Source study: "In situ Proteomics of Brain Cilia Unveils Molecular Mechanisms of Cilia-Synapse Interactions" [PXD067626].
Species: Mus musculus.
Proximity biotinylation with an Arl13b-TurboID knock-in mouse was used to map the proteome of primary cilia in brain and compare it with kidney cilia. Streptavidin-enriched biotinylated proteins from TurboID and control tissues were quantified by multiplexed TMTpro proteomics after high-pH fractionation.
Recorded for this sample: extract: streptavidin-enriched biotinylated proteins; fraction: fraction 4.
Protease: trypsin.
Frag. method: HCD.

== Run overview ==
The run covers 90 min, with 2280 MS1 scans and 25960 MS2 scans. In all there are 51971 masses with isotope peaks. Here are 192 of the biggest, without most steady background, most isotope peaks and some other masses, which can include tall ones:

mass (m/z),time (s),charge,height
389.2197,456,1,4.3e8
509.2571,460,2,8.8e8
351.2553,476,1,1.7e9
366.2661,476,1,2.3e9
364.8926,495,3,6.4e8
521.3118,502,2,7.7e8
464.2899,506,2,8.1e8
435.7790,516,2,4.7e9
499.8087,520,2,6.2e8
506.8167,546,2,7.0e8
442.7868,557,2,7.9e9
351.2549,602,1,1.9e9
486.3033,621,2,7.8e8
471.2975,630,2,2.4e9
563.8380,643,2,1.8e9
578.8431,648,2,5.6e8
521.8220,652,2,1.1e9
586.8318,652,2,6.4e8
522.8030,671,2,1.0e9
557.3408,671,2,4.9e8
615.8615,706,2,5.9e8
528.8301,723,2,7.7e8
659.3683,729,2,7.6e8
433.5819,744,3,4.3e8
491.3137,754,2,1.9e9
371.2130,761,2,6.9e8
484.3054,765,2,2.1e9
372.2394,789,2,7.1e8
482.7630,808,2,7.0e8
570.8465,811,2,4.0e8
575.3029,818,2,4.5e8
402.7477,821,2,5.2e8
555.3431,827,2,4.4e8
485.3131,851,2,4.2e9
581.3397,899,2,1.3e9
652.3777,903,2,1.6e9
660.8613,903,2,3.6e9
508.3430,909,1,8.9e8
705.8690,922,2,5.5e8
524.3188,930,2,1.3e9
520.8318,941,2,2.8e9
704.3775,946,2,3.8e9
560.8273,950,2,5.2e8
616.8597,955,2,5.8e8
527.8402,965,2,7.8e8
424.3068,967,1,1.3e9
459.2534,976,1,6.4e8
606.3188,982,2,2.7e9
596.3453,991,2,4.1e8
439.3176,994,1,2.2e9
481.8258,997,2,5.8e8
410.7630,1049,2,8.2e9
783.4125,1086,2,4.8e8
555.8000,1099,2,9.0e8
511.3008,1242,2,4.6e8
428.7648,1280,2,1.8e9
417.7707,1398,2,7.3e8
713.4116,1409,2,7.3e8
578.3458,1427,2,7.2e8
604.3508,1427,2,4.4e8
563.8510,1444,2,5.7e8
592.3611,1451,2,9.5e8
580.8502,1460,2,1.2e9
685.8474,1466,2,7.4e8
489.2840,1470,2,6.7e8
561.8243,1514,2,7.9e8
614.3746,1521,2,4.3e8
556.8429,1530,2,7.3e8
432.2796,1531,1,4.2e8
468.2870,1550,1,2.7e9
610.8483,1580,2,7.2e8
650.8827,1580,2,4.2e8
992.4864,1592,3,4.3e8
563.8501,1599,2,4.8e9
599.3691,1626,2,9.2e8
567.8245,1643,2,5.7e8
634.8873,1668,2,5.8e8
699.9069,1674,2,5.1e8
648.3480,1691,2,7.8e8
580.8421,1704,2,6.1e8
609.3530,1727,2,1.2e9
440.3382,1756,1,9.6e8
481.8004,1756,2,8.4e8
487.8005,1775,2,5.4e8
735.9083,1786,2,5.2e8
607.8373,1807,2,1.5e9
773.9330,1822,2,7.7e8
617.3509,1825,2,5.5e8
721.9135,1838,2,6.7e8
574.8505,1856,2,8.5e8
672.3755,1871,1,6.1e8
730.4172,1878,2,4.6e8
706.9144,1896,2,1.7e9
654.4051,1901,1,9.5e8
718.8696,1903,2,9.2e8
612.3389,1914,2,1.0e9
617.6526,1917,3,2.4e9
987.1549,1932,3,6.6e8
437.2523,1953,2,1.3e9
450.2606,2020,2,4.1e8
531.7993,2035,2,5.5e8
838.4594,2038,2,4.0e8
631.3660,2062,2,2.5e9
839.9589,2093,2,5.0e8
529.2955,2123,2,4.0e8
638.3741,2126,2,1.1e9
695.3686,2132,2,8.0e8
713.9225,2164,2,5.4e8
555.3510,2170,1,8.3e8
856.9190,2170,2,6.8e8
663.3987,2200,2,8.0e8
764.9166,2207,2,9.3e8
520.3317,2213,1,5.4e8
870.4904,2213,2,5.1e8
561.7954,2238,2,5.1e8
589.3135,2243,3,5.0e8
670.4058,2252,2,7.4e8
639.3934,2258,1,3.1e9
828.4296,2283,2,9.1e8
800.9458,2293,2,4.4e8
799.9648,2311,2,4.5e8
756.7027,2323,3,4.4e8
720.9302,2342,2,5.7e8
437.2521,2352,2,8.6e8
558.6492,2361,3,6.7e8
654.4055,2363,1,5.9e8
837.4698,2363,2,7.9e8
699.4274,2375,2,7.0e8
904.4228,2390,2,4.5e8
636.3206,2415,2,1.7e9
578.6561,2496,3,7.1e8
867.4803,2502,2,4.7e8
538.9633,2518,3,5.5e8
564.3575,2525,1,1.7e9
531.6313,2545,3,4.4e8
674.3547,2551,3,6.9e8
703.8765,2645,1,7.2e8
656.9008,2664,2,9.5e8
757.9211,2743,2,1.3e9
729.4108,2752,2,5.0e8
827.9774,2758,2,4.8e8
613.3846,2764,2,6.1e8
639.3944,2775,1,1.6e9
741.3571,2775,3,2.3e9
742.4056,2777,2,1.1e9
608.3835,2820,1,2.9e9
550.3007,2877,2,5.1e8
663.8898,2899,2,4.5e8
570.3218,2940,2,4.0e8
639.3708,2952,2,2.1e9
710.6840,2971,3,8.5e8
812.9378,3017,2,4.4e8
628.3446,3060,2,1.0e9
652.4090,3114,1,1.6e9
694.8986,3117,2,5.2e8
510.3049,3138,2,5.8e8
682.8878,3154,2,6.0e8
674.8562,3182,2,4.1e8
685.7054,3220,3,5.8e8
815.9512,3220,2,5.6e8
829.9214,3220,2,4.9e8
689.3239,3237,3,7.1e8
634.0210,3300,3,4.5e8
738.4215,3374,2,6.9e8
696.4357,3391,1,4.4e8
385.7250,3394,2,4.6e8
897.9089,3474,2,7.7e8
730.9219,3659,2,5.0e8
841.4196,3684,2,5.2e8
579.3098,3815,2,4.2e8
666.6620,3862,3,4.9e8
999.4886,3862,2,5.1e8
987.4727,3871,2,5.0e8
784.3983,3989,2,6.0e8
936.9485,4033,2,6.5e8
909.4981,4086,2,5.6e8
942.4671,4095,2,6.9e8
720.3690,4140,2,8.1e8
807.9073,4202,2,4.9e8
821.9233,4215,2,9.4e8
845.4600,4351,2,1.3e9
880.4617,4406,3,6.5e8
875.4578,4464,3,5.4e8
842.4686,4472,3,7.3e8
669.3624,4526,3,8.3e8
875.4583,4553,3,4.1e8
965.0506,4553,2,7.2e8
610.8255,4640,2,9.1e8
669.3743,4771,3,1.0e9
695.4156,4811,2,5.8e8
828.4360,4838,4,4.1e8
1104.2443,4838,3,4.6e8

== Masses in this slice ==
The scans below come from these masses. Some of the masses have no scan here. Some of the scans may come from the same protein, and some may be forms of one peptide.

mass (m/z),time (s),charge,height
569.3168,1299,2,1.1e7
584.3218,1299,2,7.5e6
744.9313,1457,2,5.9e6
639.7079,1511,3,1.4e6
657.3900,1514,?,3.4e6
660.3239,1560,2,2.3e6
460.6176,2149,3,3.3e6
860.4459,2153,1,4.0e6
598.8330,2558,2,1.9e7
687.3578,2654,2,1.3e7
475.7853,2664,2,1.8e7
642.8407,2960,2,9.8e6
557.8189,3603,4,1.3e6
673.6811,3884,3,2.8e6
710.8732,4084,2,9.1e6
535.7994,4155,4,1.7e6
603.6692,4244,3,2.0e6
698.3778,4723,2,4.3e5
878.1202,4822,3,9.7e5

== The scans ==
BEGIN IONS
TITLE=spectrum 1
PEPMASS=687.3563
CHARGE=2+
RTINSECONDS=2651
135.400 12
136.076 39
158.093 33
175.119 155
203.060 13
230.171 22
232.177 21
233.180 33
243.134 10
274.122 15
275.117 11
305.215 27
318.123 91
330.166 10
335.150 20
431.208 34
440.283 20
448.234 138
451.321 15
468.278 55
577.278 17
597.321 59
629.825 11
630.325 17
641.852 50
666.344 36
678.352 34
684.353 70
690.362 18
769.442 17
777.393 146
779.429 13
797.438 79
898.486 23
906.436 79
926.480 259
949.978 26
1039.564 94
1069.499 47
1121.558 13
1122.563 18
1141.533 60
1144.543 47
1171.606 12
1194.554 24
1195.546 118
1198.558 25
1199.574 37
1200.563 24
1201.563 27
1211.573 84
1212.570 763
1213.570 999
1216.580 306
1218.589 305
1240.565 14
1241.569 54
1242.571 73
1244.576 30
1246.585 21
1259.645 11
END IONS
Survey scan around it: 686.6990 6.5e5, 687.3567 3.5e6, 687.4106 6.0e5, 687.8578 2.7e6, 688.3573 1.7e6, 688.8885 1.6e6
Peak annotations:
175.119 → y_1
335.150 → y_2
448.234 → y_3
577.278 → y_4
690.362 → y_5
777.393 → y_6
906.436 → y_7
468.278 → b_1
597.321 → b_2
684.353 → b_3
797.438 → b_4
926.480 → b_5
1039.564 → b_6
158.093 → y_1-17
318.123 → y_2-17
431.208 → y_3-17
666.344 → b_3-18
779.429 → b_4-18
440.283 → a_1
769.442 → a_4
898.486 → a_5
678.352 → parent-18^2+
330.166 → ESL internal
136.076 → immonium Y
305.215 → cleaved tag
Peptide call: [TMTpro]-YESLELC[Carbamidomethyl]R
How sure: confident
Source protein: Clathrin heavy chain 1 (Cltc, Q68FD5)

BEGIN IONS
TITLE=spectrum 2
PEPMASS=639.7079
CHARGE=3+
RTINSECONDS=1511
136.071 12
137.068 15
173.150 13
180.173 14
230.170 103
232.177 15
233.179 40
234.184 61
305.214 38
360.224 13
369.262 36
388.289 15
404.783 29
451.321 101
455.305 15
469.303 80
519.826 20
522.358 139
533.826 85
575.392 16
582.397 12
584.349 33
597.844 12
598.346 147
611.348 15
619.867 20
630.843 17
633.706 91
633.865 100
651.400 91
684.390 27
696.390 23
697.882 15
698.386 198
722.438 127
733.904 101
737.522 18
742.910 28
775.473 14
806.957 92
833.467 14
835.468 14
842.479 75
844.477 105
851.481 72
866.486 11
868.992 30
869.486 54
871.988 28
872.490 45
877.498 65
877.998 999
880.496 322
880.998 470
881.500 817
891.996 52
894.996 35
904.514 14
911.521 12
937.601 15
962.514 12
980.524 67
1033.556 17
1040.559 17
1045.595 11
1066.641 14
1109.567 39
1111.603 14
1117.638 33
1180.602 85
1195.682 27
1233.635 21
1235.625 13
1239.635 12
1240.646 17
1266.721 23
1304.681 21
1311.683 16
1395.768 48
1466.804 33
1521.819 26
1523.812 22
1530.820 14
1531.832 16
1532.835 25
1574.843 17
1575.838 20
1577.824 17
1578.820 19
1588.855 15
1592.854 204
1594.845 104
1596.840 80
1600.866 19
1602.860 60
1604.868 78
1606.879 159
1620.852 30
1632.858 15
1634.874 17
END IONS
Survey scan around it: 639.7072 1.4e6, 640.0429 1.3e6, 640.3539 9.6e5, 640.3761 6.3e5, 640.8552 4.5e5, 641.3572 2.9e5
Peak annotations:
451.321 → y_1
522.358 → y_2
651.400 → y_3
722.438 → y_4
851.481 → y_5
980.524 → y_6
1109.567 → y_7
1180.602 → y_8
737.522 → b_1
369.262 → b_1^2+
404.783 → b_2^2+
937.601 → b_3
469.303 → b_3^2+
1066.641 → b_4
533.826 → b_4^2+
1195.682 → b_5
598.346 → b_5^2+
1266.721 → b_6
633.865 → b_6^2+
1395.768 → b_7
698.386 → b_7^2+
1466.804 → b_8
733.904 → b_8^2+
833.467 → y_5-18
962.514 → y_6-18
633.706 → parent-18^3+
305.214 → cleaved tag
Peptide call: [TMTpro]-K[TMTpro]AEEEAEAK[TMTpro]
How sure: confident
Source protein: Probable ATP-dependent RNA helicase DDX23 (Ddx23, D3Z0M9)

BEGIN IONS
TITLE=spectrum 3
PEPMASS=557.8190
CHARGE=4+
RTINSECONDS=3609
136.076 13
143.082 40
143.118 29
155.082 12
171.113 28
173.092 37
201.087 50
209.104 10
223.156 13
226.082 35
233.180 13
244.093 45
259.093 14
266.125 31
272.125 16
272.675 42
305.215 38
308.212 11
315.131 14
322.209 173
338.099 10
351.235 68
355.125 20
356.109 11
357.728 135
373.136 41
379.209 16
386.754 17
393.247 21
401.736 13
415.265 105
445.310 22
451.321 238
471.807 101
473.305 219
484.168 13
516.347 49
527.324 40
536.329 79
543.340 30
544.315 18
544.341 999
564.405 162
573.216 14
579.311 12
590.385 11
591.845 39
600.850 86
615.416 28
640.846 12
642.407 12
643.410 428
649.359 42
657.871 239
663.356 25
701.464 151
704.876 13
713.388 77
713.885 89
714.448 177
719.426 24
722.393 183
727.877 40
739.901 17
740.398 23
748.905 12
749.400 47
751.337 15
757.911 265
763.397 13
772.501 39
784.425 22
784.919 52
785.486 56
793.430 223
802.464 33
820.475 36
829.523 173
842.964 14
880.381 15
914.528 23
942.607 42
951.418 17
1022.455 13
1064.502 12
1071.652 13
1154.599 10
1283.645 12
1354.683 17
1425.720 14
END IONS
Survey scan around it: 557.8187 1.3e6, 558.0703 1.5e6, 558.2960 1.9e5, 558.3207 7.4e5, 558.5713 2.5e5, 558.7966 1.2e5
Peak annotations:
451.321 → y_1
564.405 → y_2
701.464 → y_3
351.235 → y_3^2+
772.501 → y_4
386.754 → y_4^2+
829.523 → y_5
415.265 → y_5^2+
942.607 → y_6
471.807 → y_6^2+
1071.652 → y_7
536.329 → y_7^2+
600.850 → y_8^2+
657.871 → y_9^2+
722.393 → y_10^2+
757.911 → y_11^2+
793.430 → y_12^2+
842.964 → y_13^2+
473.305 → b_2
544.341 → b_3
643.410 → b_4
714.448 → b_5
785.486 → b_6
914.528 → b_7
527.324 → y_7-18^2+
591.845 → y_8-18^2+
649.359 → y_9-17^2+
713.388 → y_10-18^2+
713.885 → y_10-17^2+
748.905 → y_11-18^2+
749.400 → y_11-17^2+
784.425 → y_12-18^2+
784.919 → y_12-17^2+
445.310 → a_2
516.347 → a_3
615.416 → a_4
143.082 → AA internal
143.118 → AV-28 internal
171.113 → AV internal
173.092 → AE-28 internal
201.087 → AE internal
209.104 → AH internal
226.082 → EN-18 internal
244.093 → EN internal
259.093 → EE internal
266.125 → GAH internal
272.125 → AAE internal
315.131 → AEN internal
355.125 → ENE-18 internal
373.136 → ENE internal
379.209 → IGAH internal
305.215 → cleaved tag
Peptide call: [TMTpro]-PAAVAAENEEIGAHIK[TMTpro]
How sure: confident
Source protein: Talin-1 (Tln1, P26039)

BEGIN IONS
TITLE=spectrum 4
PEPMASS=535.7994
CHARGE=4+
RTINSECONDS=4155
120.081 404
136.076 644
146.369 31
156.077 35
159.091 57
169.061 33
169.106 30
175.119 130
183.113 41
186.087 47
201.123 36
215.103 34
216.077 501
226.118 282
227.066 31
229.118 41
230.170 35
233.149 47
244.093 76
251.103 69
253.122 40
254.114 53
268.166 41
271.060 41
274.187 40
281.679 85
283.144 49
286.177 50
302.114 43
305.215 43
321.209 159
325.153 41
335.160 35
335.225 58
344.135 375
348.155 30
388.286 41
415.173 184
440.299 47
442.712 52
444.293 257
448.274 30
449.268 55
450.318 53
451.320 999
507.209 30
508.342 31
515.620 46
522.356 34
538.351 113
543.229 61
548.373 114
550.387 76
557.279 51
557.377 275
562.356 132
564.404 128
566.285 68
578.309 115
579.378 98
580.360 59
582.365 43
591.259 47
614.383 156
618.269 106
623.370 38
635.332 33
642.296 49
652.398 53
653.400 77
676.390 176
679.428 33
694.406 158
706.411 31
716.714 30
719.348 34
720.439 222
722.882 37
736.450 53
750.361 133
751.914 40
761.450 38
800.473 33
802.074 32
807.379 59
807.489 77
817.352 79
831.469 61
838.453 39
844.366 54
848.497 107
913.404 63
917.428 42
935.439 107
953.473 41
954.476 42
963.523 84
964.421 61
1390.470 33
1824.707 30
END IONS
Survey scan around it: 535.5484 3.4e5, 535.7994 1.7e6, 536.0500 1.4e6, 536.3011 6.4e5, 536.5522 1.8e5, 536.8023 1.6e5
Peak annotations:
451.320 → y_1
579.378 → y_2
694.406 → y_3
807.489 → y_4
449.268 → b_2
578.309 → b_3
635.332 → b_4
750.361 → b_5
807.379 → b_6
935.439 → b_7
562.356 → y_2-17
281.679 → y_2-17^2+
676.390 → y_3-18
917.428 → b_7-18
268.166 → ITA-18 internal
286.177 → ITA internal
305.215 → cleaved tag
Peptide call: [TMTpro]-GSEGDGQITAILDQK[TMTpro]
How sure: confident
Source protein: Protein RUFY3 (Rufy3, Q9D394)

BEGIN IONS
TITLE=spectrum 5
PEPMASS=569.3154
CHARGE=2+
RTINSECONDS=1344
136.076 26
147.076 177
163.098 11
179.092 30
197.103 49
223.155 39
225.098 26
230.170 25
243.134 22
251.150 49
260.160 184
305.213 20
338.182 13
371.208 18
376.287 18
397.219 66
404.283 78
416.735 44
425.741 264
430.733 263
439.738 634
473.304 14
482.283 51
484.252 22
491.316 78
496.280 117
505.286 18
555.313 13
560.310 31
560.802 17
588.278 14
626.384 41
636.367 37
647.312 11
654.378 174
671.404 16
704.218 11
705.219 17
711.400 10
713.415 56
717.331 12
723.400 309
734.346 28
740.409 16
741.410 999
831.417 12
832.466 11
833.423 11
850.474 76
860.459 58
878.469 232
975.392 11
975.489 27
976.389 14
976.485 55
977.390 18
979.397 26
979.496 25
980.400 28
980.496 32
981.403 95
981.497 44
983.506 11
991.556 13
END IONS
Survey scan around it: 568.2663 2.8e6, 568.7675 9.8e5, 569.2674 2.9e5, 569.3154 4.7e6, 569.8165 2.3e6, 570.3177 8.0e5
Peak annotations:
147.076 → y_1
260.160 → y_2
397.219 → y_3
484.252 → y_4
647.312 → y_5
734.346 → y_6
404.283 → b_1
491.316 → b_2
654.378 → b_3
741.410 → b_4
878.469 → b_5
439.738 → b_5^2+
991.556 → b_6
496.280 → b_6^2+
243.134 → y_2-17
473.304 → b_2-18
636.367 → b_3-18
723.400 → b_4-18
860.459 → b_5-18
430.733 → b_5-18^2+
376.287 → a_1
626.384 → a_3
713.415 → a_4
850.474 → a_5
560.310 → parent-18^2+
560.802 → parent-17^2+
197.103 → SH-28 internal
223.155 → HI-28 internal
225.098 → SH internal
251.150 → HI internal
338.182 → SHI internal
136.076 → immonium Y
305.213 → cleaved tag
Peptide call: [TMTpro]-VSYSHIQ
How sure: confident
Source protein: Microtubule-associated protein 4 (Map4, P27546)

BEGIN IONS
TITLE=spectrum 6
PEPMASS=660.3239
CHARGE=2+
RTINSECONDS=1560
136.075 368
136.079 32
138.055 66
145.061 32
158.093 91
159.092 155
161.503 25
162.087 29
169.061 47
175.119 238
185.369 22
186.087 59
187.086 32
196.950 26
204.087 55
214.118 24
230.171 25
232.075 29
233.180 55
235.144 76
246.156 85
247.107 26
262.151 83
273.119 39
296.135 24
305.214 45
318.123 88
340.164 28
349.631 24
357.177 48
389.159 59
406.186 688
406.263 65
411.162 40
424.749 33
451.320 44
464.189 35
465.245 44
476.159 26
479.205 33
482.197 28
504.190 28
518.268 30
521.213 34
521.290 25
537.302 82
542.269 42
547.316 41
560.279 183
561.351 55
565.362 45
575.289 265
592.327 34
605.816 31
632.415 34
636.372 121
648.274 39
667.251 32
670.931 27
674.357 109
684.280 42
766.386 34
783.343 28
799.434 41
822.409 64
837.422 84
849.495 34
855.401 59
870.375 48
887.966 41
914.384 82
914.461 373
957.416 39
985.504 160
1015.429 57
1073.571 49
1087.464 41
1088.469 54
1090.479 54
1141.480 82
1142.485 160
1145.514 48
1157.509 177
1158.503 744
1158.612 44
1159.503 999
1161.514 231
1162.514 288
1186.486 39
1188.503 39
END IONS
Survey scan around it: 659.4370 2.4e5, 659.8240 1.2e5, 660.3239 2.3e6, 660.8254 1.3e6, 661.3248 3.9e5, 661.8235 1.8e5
Peak annotations:
175.119 → y_1
406.186 → y_3
521.213 → y_4
684.280 → y_5
783.343 → y_6
914.384 → y_7
406.263 → b_1
537.302 → b_2
636.372 → b_3
799.434 → b_4
914.461 → b_5
985.504 → b_6
158.093 → y_1-17
318.123 → y_2-17
389.159 → y_3-17
504.190 → y_4-17
667.251 → y_5-17
136.075 → immonium Y
305.214 → cleaved tag
Peptide call: [TMTpro]-TMVYDAC[Carbamidomethyl]R
How sure: confident
Source protein: Talin-1 (Tln1, P26039)

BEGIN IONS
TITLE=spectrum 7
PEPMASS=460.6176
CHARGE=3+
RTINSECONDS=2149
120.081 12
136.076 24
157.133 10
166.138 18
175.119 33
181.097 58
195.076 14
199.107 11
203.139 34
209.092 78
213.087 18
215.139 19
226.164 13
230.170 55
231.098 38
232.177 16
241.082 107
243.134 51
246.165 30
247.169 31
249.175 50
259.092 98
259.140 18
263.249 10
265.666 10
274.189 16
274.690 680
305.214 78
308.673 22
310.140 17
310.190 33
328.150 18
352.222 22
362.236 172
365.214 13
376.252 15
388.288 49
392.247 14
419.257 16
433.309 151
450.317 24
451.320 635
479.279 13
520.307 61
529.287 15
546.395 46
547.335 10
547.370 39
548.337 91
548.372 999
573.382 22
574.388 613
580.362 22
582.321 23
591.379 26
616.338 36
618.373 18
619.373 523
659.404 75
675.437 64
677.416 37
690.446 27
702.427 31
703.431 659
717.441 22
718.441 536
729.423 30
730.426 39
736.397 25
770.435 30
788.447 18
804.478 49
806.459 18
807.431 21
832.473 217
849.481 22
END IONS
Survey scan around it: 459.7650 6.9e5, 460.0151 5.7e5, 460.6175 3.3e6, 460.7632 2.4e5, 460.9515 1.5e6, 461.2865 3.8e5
Peak annotations:
451.320 → y_1
226.164 → y_1^2+
548.372 → y_2
274.690 → y_2^2+
677.416 → y_3
806.459 → y_4
362.236 → b_1
574.388 → b_3
703.431 → b_4
832.473 → b_5
659.404 → y_3-18
788.447 → y_4-18
433.309 → a_2
546.395 → a_3
675.437 → a_4
804.478 → a_5
215.139 → IE-28 internal
231.098 → EE-28 internal
241.082 → EE-18 internal
243.134 → IE internal
259.092 → EE internal
305.214 → cleaved tag
Peptide call: [TMTpro]-GVIEEPK[TMTpro]
How sure: probable
Source protein: Glucose-induced degradation protein 8 homolog (Gid8, Q9D7M1)

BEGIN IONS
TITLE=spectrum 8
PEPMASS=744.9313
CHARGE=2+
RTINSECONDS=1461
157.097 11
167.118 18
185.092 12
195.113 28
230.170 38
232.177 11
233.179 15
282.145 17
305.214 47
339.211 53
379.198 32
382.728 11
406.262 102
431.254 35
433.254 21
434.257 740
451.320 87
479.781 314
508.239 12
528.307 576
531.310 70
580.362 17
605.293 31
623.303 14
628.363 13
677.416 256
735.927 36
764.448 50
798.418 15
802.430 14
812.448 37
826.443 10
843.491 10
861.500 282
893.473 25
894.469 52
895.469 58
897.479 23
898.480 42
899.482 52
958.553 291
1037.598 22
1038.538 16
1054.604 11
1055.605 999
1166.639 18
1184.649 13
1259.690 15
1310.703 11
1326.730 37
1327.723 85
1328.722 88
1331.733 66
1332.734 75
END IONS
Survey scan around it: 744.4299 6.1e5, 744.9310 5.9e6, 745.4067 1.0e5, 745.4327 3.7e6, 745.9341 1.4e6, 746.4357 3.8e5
Peak annotations:
451.320 → y_1
580.362 → y_2
677.416 → y_3
764.448 → y_4
382.728 → y_4^2+
861.500 → y_5
431.254 → y_5^2+
958.553 → y_6
479.781 → y_6^2+
1055.605 → y_7
528.307 → y_7^2+
434.257 → b_1
531.310 → b_2
628.363 → b_3
812.448 → b_5
1038.538 → b_7
843.491 → y_5-18
1037.598 → y_7-18
406.262 → a_1
735.927 → parent-18^2+
157.097 → PS-28 internal
167.118 → PP-28 internal
185.092 → PS internal
195.113 → PP internal
282.145 → PPS internal
379.198 → PPPS internal
508.239 → PPSPE internal
605.293 → PPPSPE internal
305.214 → cleaved tag
Peptide call: [TMTpro]-EPPPSPEK[TMTpro]
How sure: confident
Source protein: Microtubule-associated protein 4 (Map4, P27546) (or a close relative)

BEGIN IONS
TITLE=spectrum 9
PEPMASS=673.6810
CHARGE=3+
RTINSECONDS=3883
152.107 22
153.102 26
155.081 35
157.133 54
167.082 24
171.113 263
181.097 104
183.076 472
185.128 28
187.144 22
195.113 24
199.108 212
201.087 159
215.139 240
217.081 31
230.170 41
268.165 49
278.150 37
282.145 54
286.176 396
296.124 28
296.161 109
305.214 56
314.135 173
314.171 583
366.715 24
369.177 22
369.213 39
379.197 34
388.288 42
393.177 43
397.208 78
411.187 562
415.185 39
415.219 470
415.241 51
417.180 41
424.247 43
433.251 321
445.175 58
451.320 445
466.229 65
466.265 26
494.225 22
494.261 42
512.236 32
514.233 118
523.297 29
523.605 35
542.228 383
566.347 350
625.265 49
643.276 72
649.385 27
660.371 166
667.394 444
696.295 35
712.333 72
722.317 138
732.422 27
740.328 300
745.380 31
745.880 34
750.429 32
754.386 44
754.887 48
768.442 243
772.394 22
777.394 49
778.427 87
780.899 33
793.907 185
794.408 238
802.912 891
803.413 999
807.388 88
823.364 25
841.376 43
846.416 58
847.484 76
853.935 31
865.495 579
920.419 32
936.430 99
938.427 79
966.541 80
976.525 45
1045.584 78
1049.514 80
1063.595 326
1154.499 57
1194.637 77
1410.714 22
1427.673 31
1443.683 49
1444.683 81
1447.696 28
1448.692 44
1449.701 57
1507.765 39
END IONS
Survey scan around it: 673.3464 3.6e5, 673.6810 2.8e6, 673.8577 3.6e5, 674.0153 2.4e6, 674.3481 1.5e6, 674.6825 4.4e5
Peak annotations:
451.320 → y_1
566.347 → y_2
667.394 → y_3
768.442 → y_4
865.495 → y_5
433.251 → y_5^2+
966.541 → y_6
1063.595 → y_7
1194.637 → y_8
1410.714 → y_10
1507.765 → y_11
754.386 → y_11^2+
802.912 → y_12^2+
201.087 → b_2
314.171 → b_3
415.219 → b_4
649.385 → y_3-18
750.429 → y_4-18
847.484 → y_5-18
424.247 → y_5-18^2+
1045.584 → y_7-18
523.297 → y_7-18^2+
745.380 → y_11-18^2+
793.907 → y_12-18^2+
183.076 → b_2-18
296.161 → b_3-18
397.208 → b_4-18
494.261 → b_5-18
807.388 → b_8-18
938.427 → b_9-18
286.176 → a_3
157.133 → AL-28 internal
171.113 → TP-28 internal
181.097 → TP-18 internal
185.128 → AL internal
187.144 → LT-28 internal
195.113 → PP internal
199.108 → TP internal
215.139 → LT internal
217.081 → TD internal
296.124 → PTD-18 internal
314.135 → PTD internal
411.187 → PPTD internal
415.185 → PTTD internal
445.175 → PTDM internal
542.228 → PPTDM internal
643.276 → PTDMPT internal
305.214 → cleaved tag
745.880 → y_11-18^2+ isotope
754.887 → y_11^2+ isotope
794.408 → y_12-18^2+ isotope
803.413 → y_12^2+ isotope
Peptide call: [Acetyl]-SALTPPTDMPTPTTDK[TMTpro]
How sure: confident
Source protein: Protein RUFY3 (Rufy3, Q9D394)

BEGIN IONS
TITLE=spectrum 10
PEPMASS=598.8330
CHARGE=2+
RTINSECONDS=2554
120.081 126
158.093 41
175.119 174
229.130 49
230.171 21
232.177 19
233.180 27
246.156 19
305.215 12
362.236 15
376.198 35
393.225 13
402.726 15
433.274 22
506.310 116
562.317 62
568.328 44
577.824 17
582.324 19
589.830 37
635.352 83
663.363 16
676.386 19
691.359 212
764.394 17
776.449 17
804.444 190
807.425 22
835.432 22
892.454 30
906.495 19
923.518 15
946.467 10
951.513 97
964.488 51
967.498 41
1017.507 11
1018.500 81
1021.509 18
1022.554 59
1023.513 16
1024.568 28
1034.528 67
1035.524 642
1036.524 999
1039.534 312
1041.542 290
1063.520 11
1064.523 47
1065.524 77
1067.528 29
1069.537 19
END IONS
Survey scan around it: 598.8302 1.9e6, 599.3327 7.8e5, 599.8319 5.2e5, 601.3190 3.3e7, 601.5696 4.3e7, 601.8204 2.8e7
Peak annotations:
175.119 → y_1
246.156 → y_2
393.225 → y_3
506.310 → y_4
635.352 → y_5
764.394 → y_6
835.432 → y_7
362.236 → b_1
433.274 → b_2
562.317 → b_3
691.359 → b_4
804.444 → b_5
951.513 → b_6
1022.554 → b_7
158.093 → y_1-17
229.130 → y_2-17
376.198 → y_3-17
663.363 → a_4
776.449 → a_5
923.518 → a_6
589.830 → parent-18^2+
120.081 → immonium F
305.215 → cleaved tag
Peptide call: [TMTpro]-GAEELFAR
How sure: confident
Source protein: Clathrin heavy chain 1 (Cltc, Q68FD5)

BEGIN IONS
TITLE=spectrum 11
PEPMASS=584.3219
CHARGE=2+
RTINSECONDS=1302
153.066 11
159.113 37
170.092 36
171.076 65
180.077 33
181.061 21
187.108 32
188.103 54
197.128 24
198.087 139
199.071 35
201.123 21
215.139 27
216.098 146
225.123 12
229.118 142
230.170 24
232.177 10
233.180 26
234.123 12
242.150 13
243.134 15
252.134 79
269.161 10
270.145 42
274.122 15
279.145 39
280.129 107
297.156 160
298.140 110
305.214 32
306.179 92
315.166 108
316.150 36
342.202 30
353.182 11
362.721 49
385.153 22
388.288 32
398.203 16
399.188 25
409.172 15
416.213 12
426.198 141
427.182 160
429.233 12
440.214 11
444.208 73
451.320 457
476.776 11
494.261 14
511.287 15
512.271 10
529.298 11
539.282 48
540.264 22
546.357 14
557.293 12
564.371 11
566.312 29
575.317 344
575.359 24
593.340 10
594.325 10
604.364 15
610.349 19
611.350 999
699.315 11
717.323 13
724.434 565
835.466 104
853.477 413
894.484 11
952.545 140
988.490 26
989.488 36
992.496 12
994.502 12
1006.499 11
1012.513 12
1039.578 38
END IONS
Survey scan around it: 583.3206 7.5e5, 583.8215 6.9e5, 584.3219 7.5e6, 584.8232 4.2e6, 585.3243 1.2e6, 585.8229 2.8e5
Peak annotations:
451.320 → y_1
611.350 → y_2
724.434 → y_3
853.477 → y_4
952.545 → y_5
476.776 → y_5^2+
1039.578 → y_6
216.098 → b_2
315.166 → b_3
444.208 → b_4
557.293 → b_5
717.323 → b_6
593.340 → y_2-18
594.325 → y_2-17
835.466 → y_4-18
511.287 → y_6-18^2+
198.087 → b_2-18
199.071 → b_2-17
297.156 → b_3-18
298.140 → b_3-17
426.198 → b_4-18
427.182 → b_4-17
539.282 → b_5-18
540.264 → b_5-17
699.315 → b_6-18
188.103 → a_2
416.213 → a_4
529.298 → a_5
575.317 → parent-18^2+
159.113 → SV-28 internal
187.108 → SV internal
201.123 → VE-28 internal
215.139 → EL-28 internal
225.123 → EL-18 internal
229.118 → VE internal
243.134 → EL internal
274.122 → LC[Carbamidomethyl] internal
316.150 → SVE internal
342.202 → VEL internal
429.233 → SVEL internal
305.214 → cleaved tag
Peptide call: QSVELC[Carbamidomethyl]K[TMTpro]
How sure: confident
Source protein: Clathrin heavy chain 1 (Cltc, Q68FD5)

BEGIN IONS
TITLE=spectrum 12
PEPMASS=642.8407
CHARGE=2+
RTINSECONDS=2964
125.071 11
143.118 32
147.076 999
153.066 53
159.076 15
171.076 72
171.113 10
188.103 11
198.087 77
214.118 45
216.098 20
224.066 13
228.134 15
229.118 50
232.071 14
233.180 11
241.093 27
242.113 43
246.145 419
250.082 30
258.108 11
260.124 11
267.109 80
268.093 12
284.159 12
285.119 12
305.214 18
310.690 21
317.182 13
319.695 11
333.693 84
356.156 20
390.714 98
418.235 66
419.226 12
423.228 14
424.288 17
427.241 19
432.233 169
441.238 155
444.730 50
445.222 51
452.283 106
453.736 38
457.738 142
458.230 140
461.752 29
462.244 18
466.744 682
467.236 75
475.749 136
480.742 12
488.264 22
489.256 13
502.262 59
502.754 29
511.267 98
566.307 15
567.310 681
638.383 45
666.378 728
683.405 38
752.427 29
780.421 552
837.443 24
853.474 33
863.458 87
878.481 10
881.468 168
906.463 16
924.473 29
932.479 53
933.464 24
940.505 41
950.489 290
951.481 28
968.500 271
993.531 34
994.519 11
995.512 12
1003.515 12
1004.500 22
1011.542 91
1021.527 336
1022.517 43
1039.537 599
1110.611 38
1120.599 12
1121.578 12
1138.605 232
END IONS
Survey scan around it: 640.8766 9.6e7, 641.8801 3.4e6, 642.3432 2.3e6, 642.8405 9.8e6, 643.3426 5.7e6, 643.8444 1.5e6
Peak annotations:
147.076 → y_1
246.145 → y_2
317.182 → y_3
452.283 → b_1
567.310 → b_2
666.378 → b_3
780.421 → b_4
881.468 → b_5
968.500 → b_6
1039.537 → b_7
1138.605 → b_8
228.134 → y_2-18
229.118 → y_2-17
863.458 → b_5-18
950.489 → b_6-18
951.481 → b_6-17
1021.527 → b_7-18
1022.517 → b_7-17
1120.599 → b_8-18
1121.578 → b_8-17
424.288 → a_1
638.383 → a_3
752.427 → a_4
853.474 → a_5
940.505 → a_6
1011.542 → a_7
1110.611 → a_8
143.118 → AV-28 internal
159.076 → SA internal
171.113 → AV internal
188.103 → NT-28 internal
198.087 → NT-18 internal
214.118 → VN internal
216.098 → NT internal
242.113 → TSA-18 internal
260.124 → TSA internal
305.214 → cleaved tag
Peptide call: [TMTpro]-FDVNTSAVQ
How sure: confident
Source protein: Clathrin heavy chain 1 (Cltc, Q68FD5)

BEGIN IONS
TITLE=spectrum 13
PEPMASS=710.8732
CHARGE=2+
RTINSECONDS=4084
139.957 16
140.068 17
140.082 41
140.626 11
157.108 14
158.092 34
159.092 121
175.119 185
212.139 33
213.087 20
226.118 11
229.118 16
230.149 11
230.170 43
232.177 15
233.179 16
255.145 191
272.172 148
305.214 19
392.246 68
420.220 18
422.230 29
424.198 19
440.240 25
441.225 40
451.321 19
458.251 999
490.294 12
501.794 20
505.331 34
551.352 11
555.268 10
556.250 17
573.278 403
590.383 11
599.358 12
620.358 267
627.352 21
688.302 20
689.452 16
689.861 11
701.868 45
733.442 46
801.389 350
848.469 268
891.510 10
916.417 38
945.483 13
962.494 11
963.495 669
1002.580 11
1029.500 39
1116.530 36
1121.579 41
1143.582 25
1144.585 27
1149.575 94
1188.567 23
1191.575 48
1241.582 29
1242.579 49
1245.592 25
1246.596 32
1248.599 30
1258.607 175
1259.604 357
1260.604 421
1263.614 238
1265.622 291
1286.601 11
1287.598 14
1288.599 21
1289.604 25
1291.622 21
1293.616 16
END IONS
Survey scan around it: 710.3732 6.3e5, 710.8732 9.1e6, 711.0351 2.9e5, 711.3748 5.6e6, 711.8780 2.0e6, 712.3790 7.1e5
Peak annotations:
175.119 → y_1
272.172 → y_2
458.251 → y_3
573.278 → y_4
688.302 → y_5
801.389 → y_6
916.417 → y_7
1029.500 → y_8
392.246 → b_1
505.331 → b_2
620.358 → b_3
733.442 → b_4
848.469 → b_5
963.495 → b_6
1149.575 → b_7
157.108 → y_1-18
158.092 → y_1-17
255.145 → y_2-17
440.240 → y_3-18
441.225 → y_3-17
555.268 → y_4-18
556.250 → y_4-17
945.483 → b_6-18
1121.579 → a_7
701.868 → parent-18^2+
229.118 → LD internal
159.092 → immonium W
305.214 → cleaved tag
Peptide call: [TMTpro]-SLDLDDWPR
How sure: confident
Source protein: Arf-GAP with GTPase, ANK repeat and PH domain-containing protein 2 (Agap2, Q3UHD9)

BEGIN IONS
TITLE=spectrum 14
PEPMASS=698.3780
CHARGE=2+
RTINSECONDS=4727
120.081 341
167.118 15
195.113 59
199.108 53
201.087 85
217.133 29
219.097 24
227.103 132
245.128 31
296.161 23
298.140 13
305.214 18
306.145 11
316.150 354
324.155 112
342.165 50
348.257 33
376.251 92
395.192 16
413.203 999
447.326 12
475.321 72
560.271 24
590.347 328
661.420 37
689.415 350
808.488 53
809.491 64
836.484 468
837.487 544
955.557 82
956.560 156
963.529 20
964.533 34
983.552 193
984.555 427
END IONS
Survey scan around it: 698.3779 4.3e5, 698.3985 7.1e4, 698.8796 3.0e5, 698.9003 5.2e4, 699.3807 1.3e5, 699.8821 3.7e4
Peak annotations:
219.097 → y_2
316.150 → y_3
413.203 → y_4
560.271 → y_5
376.251 → b_1
475.321 → b_2
590.347 → b_3
689.415 → b_4
836.484 → b_5
983.552 → b_6
201.087 → y_2-18
298.140 → y_3-18
395.192 → y_4-18
348.257 → a_1
447.326 → a_2
661.420 → a_4
808.488 → a_5
955.557 → a_6
167.118 → PP-28 internal
195.113 → PP internal
199.108 → PE-28 internal
217.133 → FP-28 internal
227.103 → PE internal
245.128 → FP internal
306.145 → PPE-18 internal
324.155 → PPE internal
120.081 → immonium F
305.214 → cleaved tag
Peptide call: [TMTpro]-AVDVFFPPEA
How sure: confident
Source protein: Clathrin heavy chain 1 (Cltc, Q68FD5)

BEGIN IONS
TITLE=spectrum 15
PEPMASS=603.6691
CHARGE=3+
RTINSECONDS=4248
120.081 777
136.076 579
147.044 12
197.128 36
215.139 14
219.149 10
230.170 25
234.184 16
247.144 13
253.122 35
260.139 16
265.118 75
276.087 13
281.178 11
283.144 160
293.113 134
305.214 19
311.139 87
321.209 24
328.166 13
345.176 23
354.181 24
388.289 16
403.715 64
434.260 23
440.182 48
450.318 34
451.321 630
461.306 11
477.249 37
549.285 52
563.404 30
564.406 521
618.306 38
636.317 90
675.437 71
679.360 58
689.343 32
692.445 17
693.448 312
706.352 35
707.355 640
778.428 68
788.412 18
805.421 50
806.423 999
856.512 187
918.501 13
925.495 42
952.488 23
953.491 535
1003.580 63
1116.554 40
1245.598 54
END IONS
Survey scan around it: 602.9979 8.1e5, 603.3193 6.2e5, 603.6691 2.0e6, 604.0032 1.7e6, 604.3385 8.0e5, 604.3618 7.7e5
Peak annotations:
451.321 → y_1
564.406 → y_2
693.448 → y_3
856.512 → y_4
1003.580 → y_5
434.260 → b_1
549.285 → b_2
636.317 → b_3
707.355 → b_4
806.423 → b_5
953.491 → b_6
1116.554 → b_7
1245.598 → b_8
675.437 → y_3-18
618.306 → b_3-18
689.343 → b_4-18
788.412 → b_5-18
679.360 → a_4
778.428 → a_5
925.495 → a_6
219.149 → VF-28 internal
247.144 → VF internal
265.118 → YE-28 internal
283.144 → FY-28 internal
293.113 → YE internal
311.139 → FY internal
440.182 → FYE internal
120.081 → immonium F
136.076 → immonium Y
305.214 → cleaved tag
Peptide call: [TMTpro]-EDSAVFYELK[TMTpro]
How sure: confident
Source protein: Probable ATP-dependent RNA helicase DDX23 (Ddx23, D3Z0M9)

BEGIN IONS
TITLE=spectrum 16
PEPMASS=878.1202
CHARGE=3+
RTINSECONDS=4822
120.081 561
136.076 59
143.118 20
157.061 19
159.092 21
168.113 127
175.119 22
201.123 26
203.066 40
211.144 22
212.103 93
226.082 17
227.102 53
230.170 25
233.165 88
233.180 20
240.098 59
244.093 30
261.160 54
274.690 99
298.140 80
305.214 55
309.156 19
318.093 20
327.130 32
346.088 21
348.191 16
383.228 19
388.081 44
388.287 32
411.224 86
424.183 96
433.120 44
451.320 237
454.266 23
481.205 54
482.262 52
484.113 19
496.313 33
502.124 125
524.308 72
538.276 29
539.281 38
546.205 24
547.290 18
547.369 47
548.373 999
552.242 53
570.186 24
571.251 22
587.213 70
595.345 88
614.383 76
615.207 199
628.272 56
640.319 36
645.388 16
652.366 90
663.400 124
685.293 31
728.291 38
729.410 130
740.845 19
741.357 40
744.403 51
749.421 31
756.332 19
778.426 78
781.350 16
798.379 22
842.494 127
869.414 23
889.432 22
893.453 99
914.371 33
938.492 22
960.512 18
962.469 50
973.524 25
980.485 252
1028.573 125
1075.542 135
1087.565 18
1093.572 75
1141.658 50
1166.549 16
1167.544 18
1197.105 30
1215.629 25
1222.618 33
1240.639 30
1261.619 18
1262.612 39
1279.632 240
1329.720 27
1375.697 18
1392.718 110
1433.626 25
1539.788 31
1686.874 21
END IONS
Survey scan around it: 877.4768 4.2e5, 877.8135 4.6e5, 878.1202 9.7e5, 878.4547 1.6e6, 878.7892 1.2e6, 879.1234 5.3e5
Peak annotations:
451.320 → y_1
548.373 → y_2
274.690 → y_2^2+
663.400 → y_3
778.426 → y_4
893.453 → y_5
980.485 → y_6
1093.572 → y_7
547.290 → y_7^2+
1240.639 → y_8
211.144 → b_2
411.224 → b_4
524.308 → b_5
595.345 → b_6
652.366 → b_7
749.421 → b_8
960.512 → b_10
1075.542 → b_11
1222.618 → b_12
1279.632 → b_13
1392.718 → b_14
1539.788 → b_15
645.388 → y_3-18
962.469 → y_6-18
1261.619 → b_13-18
1262.612 → b_13-17
1375.697 → b_14-17
383.228 → a_4
496.313 → a_5
201.123 → LS internal
203.066 → SD internal
212.103 → PN internal
227.102 → PE internal
233.165 → LF-28 internal
261.160 → LF internal
298.140 → PEA internal
309.156 → PPN internal
318.093 → SDD internal
327.130 → PND internal
346.088 → DDD internal
348.191 → FLS internal
424.183 → PPND internal
433.120 → SDDD internal
482.262 → PEALA internal
539.281 → PEALAG internal
571.251 → PPNDF internal
628.272 → PPNDFG internal
120.081 → immonium F
305.214 → cleaved tag
Peptide call: IPEALAGPPNDFGLFLSDDDPK[TMTpro]
How sure: confident
Source protein: Talin-1 (Tln1, P26039)

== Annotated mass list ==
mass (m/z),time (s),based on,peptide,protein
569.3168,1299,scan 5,[TMTpro]-VSYSHIQ,Map4
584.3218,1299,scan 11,QSVELC[Carbamidomethyl]K[TMTpro],Cltc
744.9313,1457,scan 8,[TMTpro]-EPPPSPEK[TMTpro],Map4 (or a close relative)
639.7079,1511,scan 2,[TMTpro]-K[TMTpro]AEEEAEAK[TMTpro],Ddx23
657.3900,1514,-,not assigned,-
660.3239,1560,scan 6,[TMTpro]-TMVYDAC[Carbamidomethyl]R,Tln1
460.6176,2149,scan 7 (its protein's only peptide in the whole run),[TMTpro]-GVIEEPK[TMTpro],Gid8 (rests on one peptide)
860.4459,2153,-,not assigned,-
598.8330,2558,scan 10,[TMTpro]-GAEELFAR,Cltc
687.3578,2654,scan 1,[TMTpro]-YESLELC[Carbamidomethyl]R,Cltc
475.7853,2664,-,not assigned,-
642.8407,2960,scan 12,[TMTpro]-FDVNTSAVQ,Cltc
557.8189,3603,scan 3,[TMTpro]-PAAVAAENEEIGAHIK[TMTpro],Tln1
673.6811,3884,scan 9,[Acetyl]-SALTPPTDMPTPTTDK[TMTpro],Rufy3
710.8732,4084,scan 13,[TMTpro]-SLDLDDWPR,Agap2
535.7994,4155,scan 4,[TMTpro]-GSEGDGQITAILDQK[TMTpro],Rufy3
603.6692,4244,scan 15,[TMTpro]-EDSAVFYELK[TMTpro],Ddx23
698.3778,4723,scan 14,[TMTpro]-AVDVFFPPEA,Cltc
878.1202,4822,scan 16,IPEALAGPPNDFGLFLSDDDPK[TMTpro],Tln1

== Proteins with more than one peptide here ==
- Scans 1, 10, 11, 12 and 14: 5 peptides of Clathrin heavy chain 1 (Cltc, Q68FD5). These scans cover residues 247-256, 359-366, 430-437, 1075-1083 and 1523-1529 of its 1675 residues.
- Scans 2 and 15: 2 peptides of Probable ATP-dependent RNA helicase DDX23 (Ddx23, D3Z0M9). These scans cover residues 151-159 and 770-779 of its 819 residues.
- Scans 3, 6 and 16: 3 peptides of Talin-1 (Tln1, P26039). These scans cover residues 23-30, 36-57 and 1902-1917 of its 2541 residues.
- Scans 4 and 9: 2 peptides of Protein RUFY3 (Rufy3, Q9D394). These scans cover residues 2-17 and 250-264 of its 469 residues.
- Scans 5 and 8: 2 peptides of Microtubule-associated protein 4 (Map4, P27546). These scans cover residues 663-670 and 972-978 of its 1125 residues. 1 of the peptides could also come from a close relative.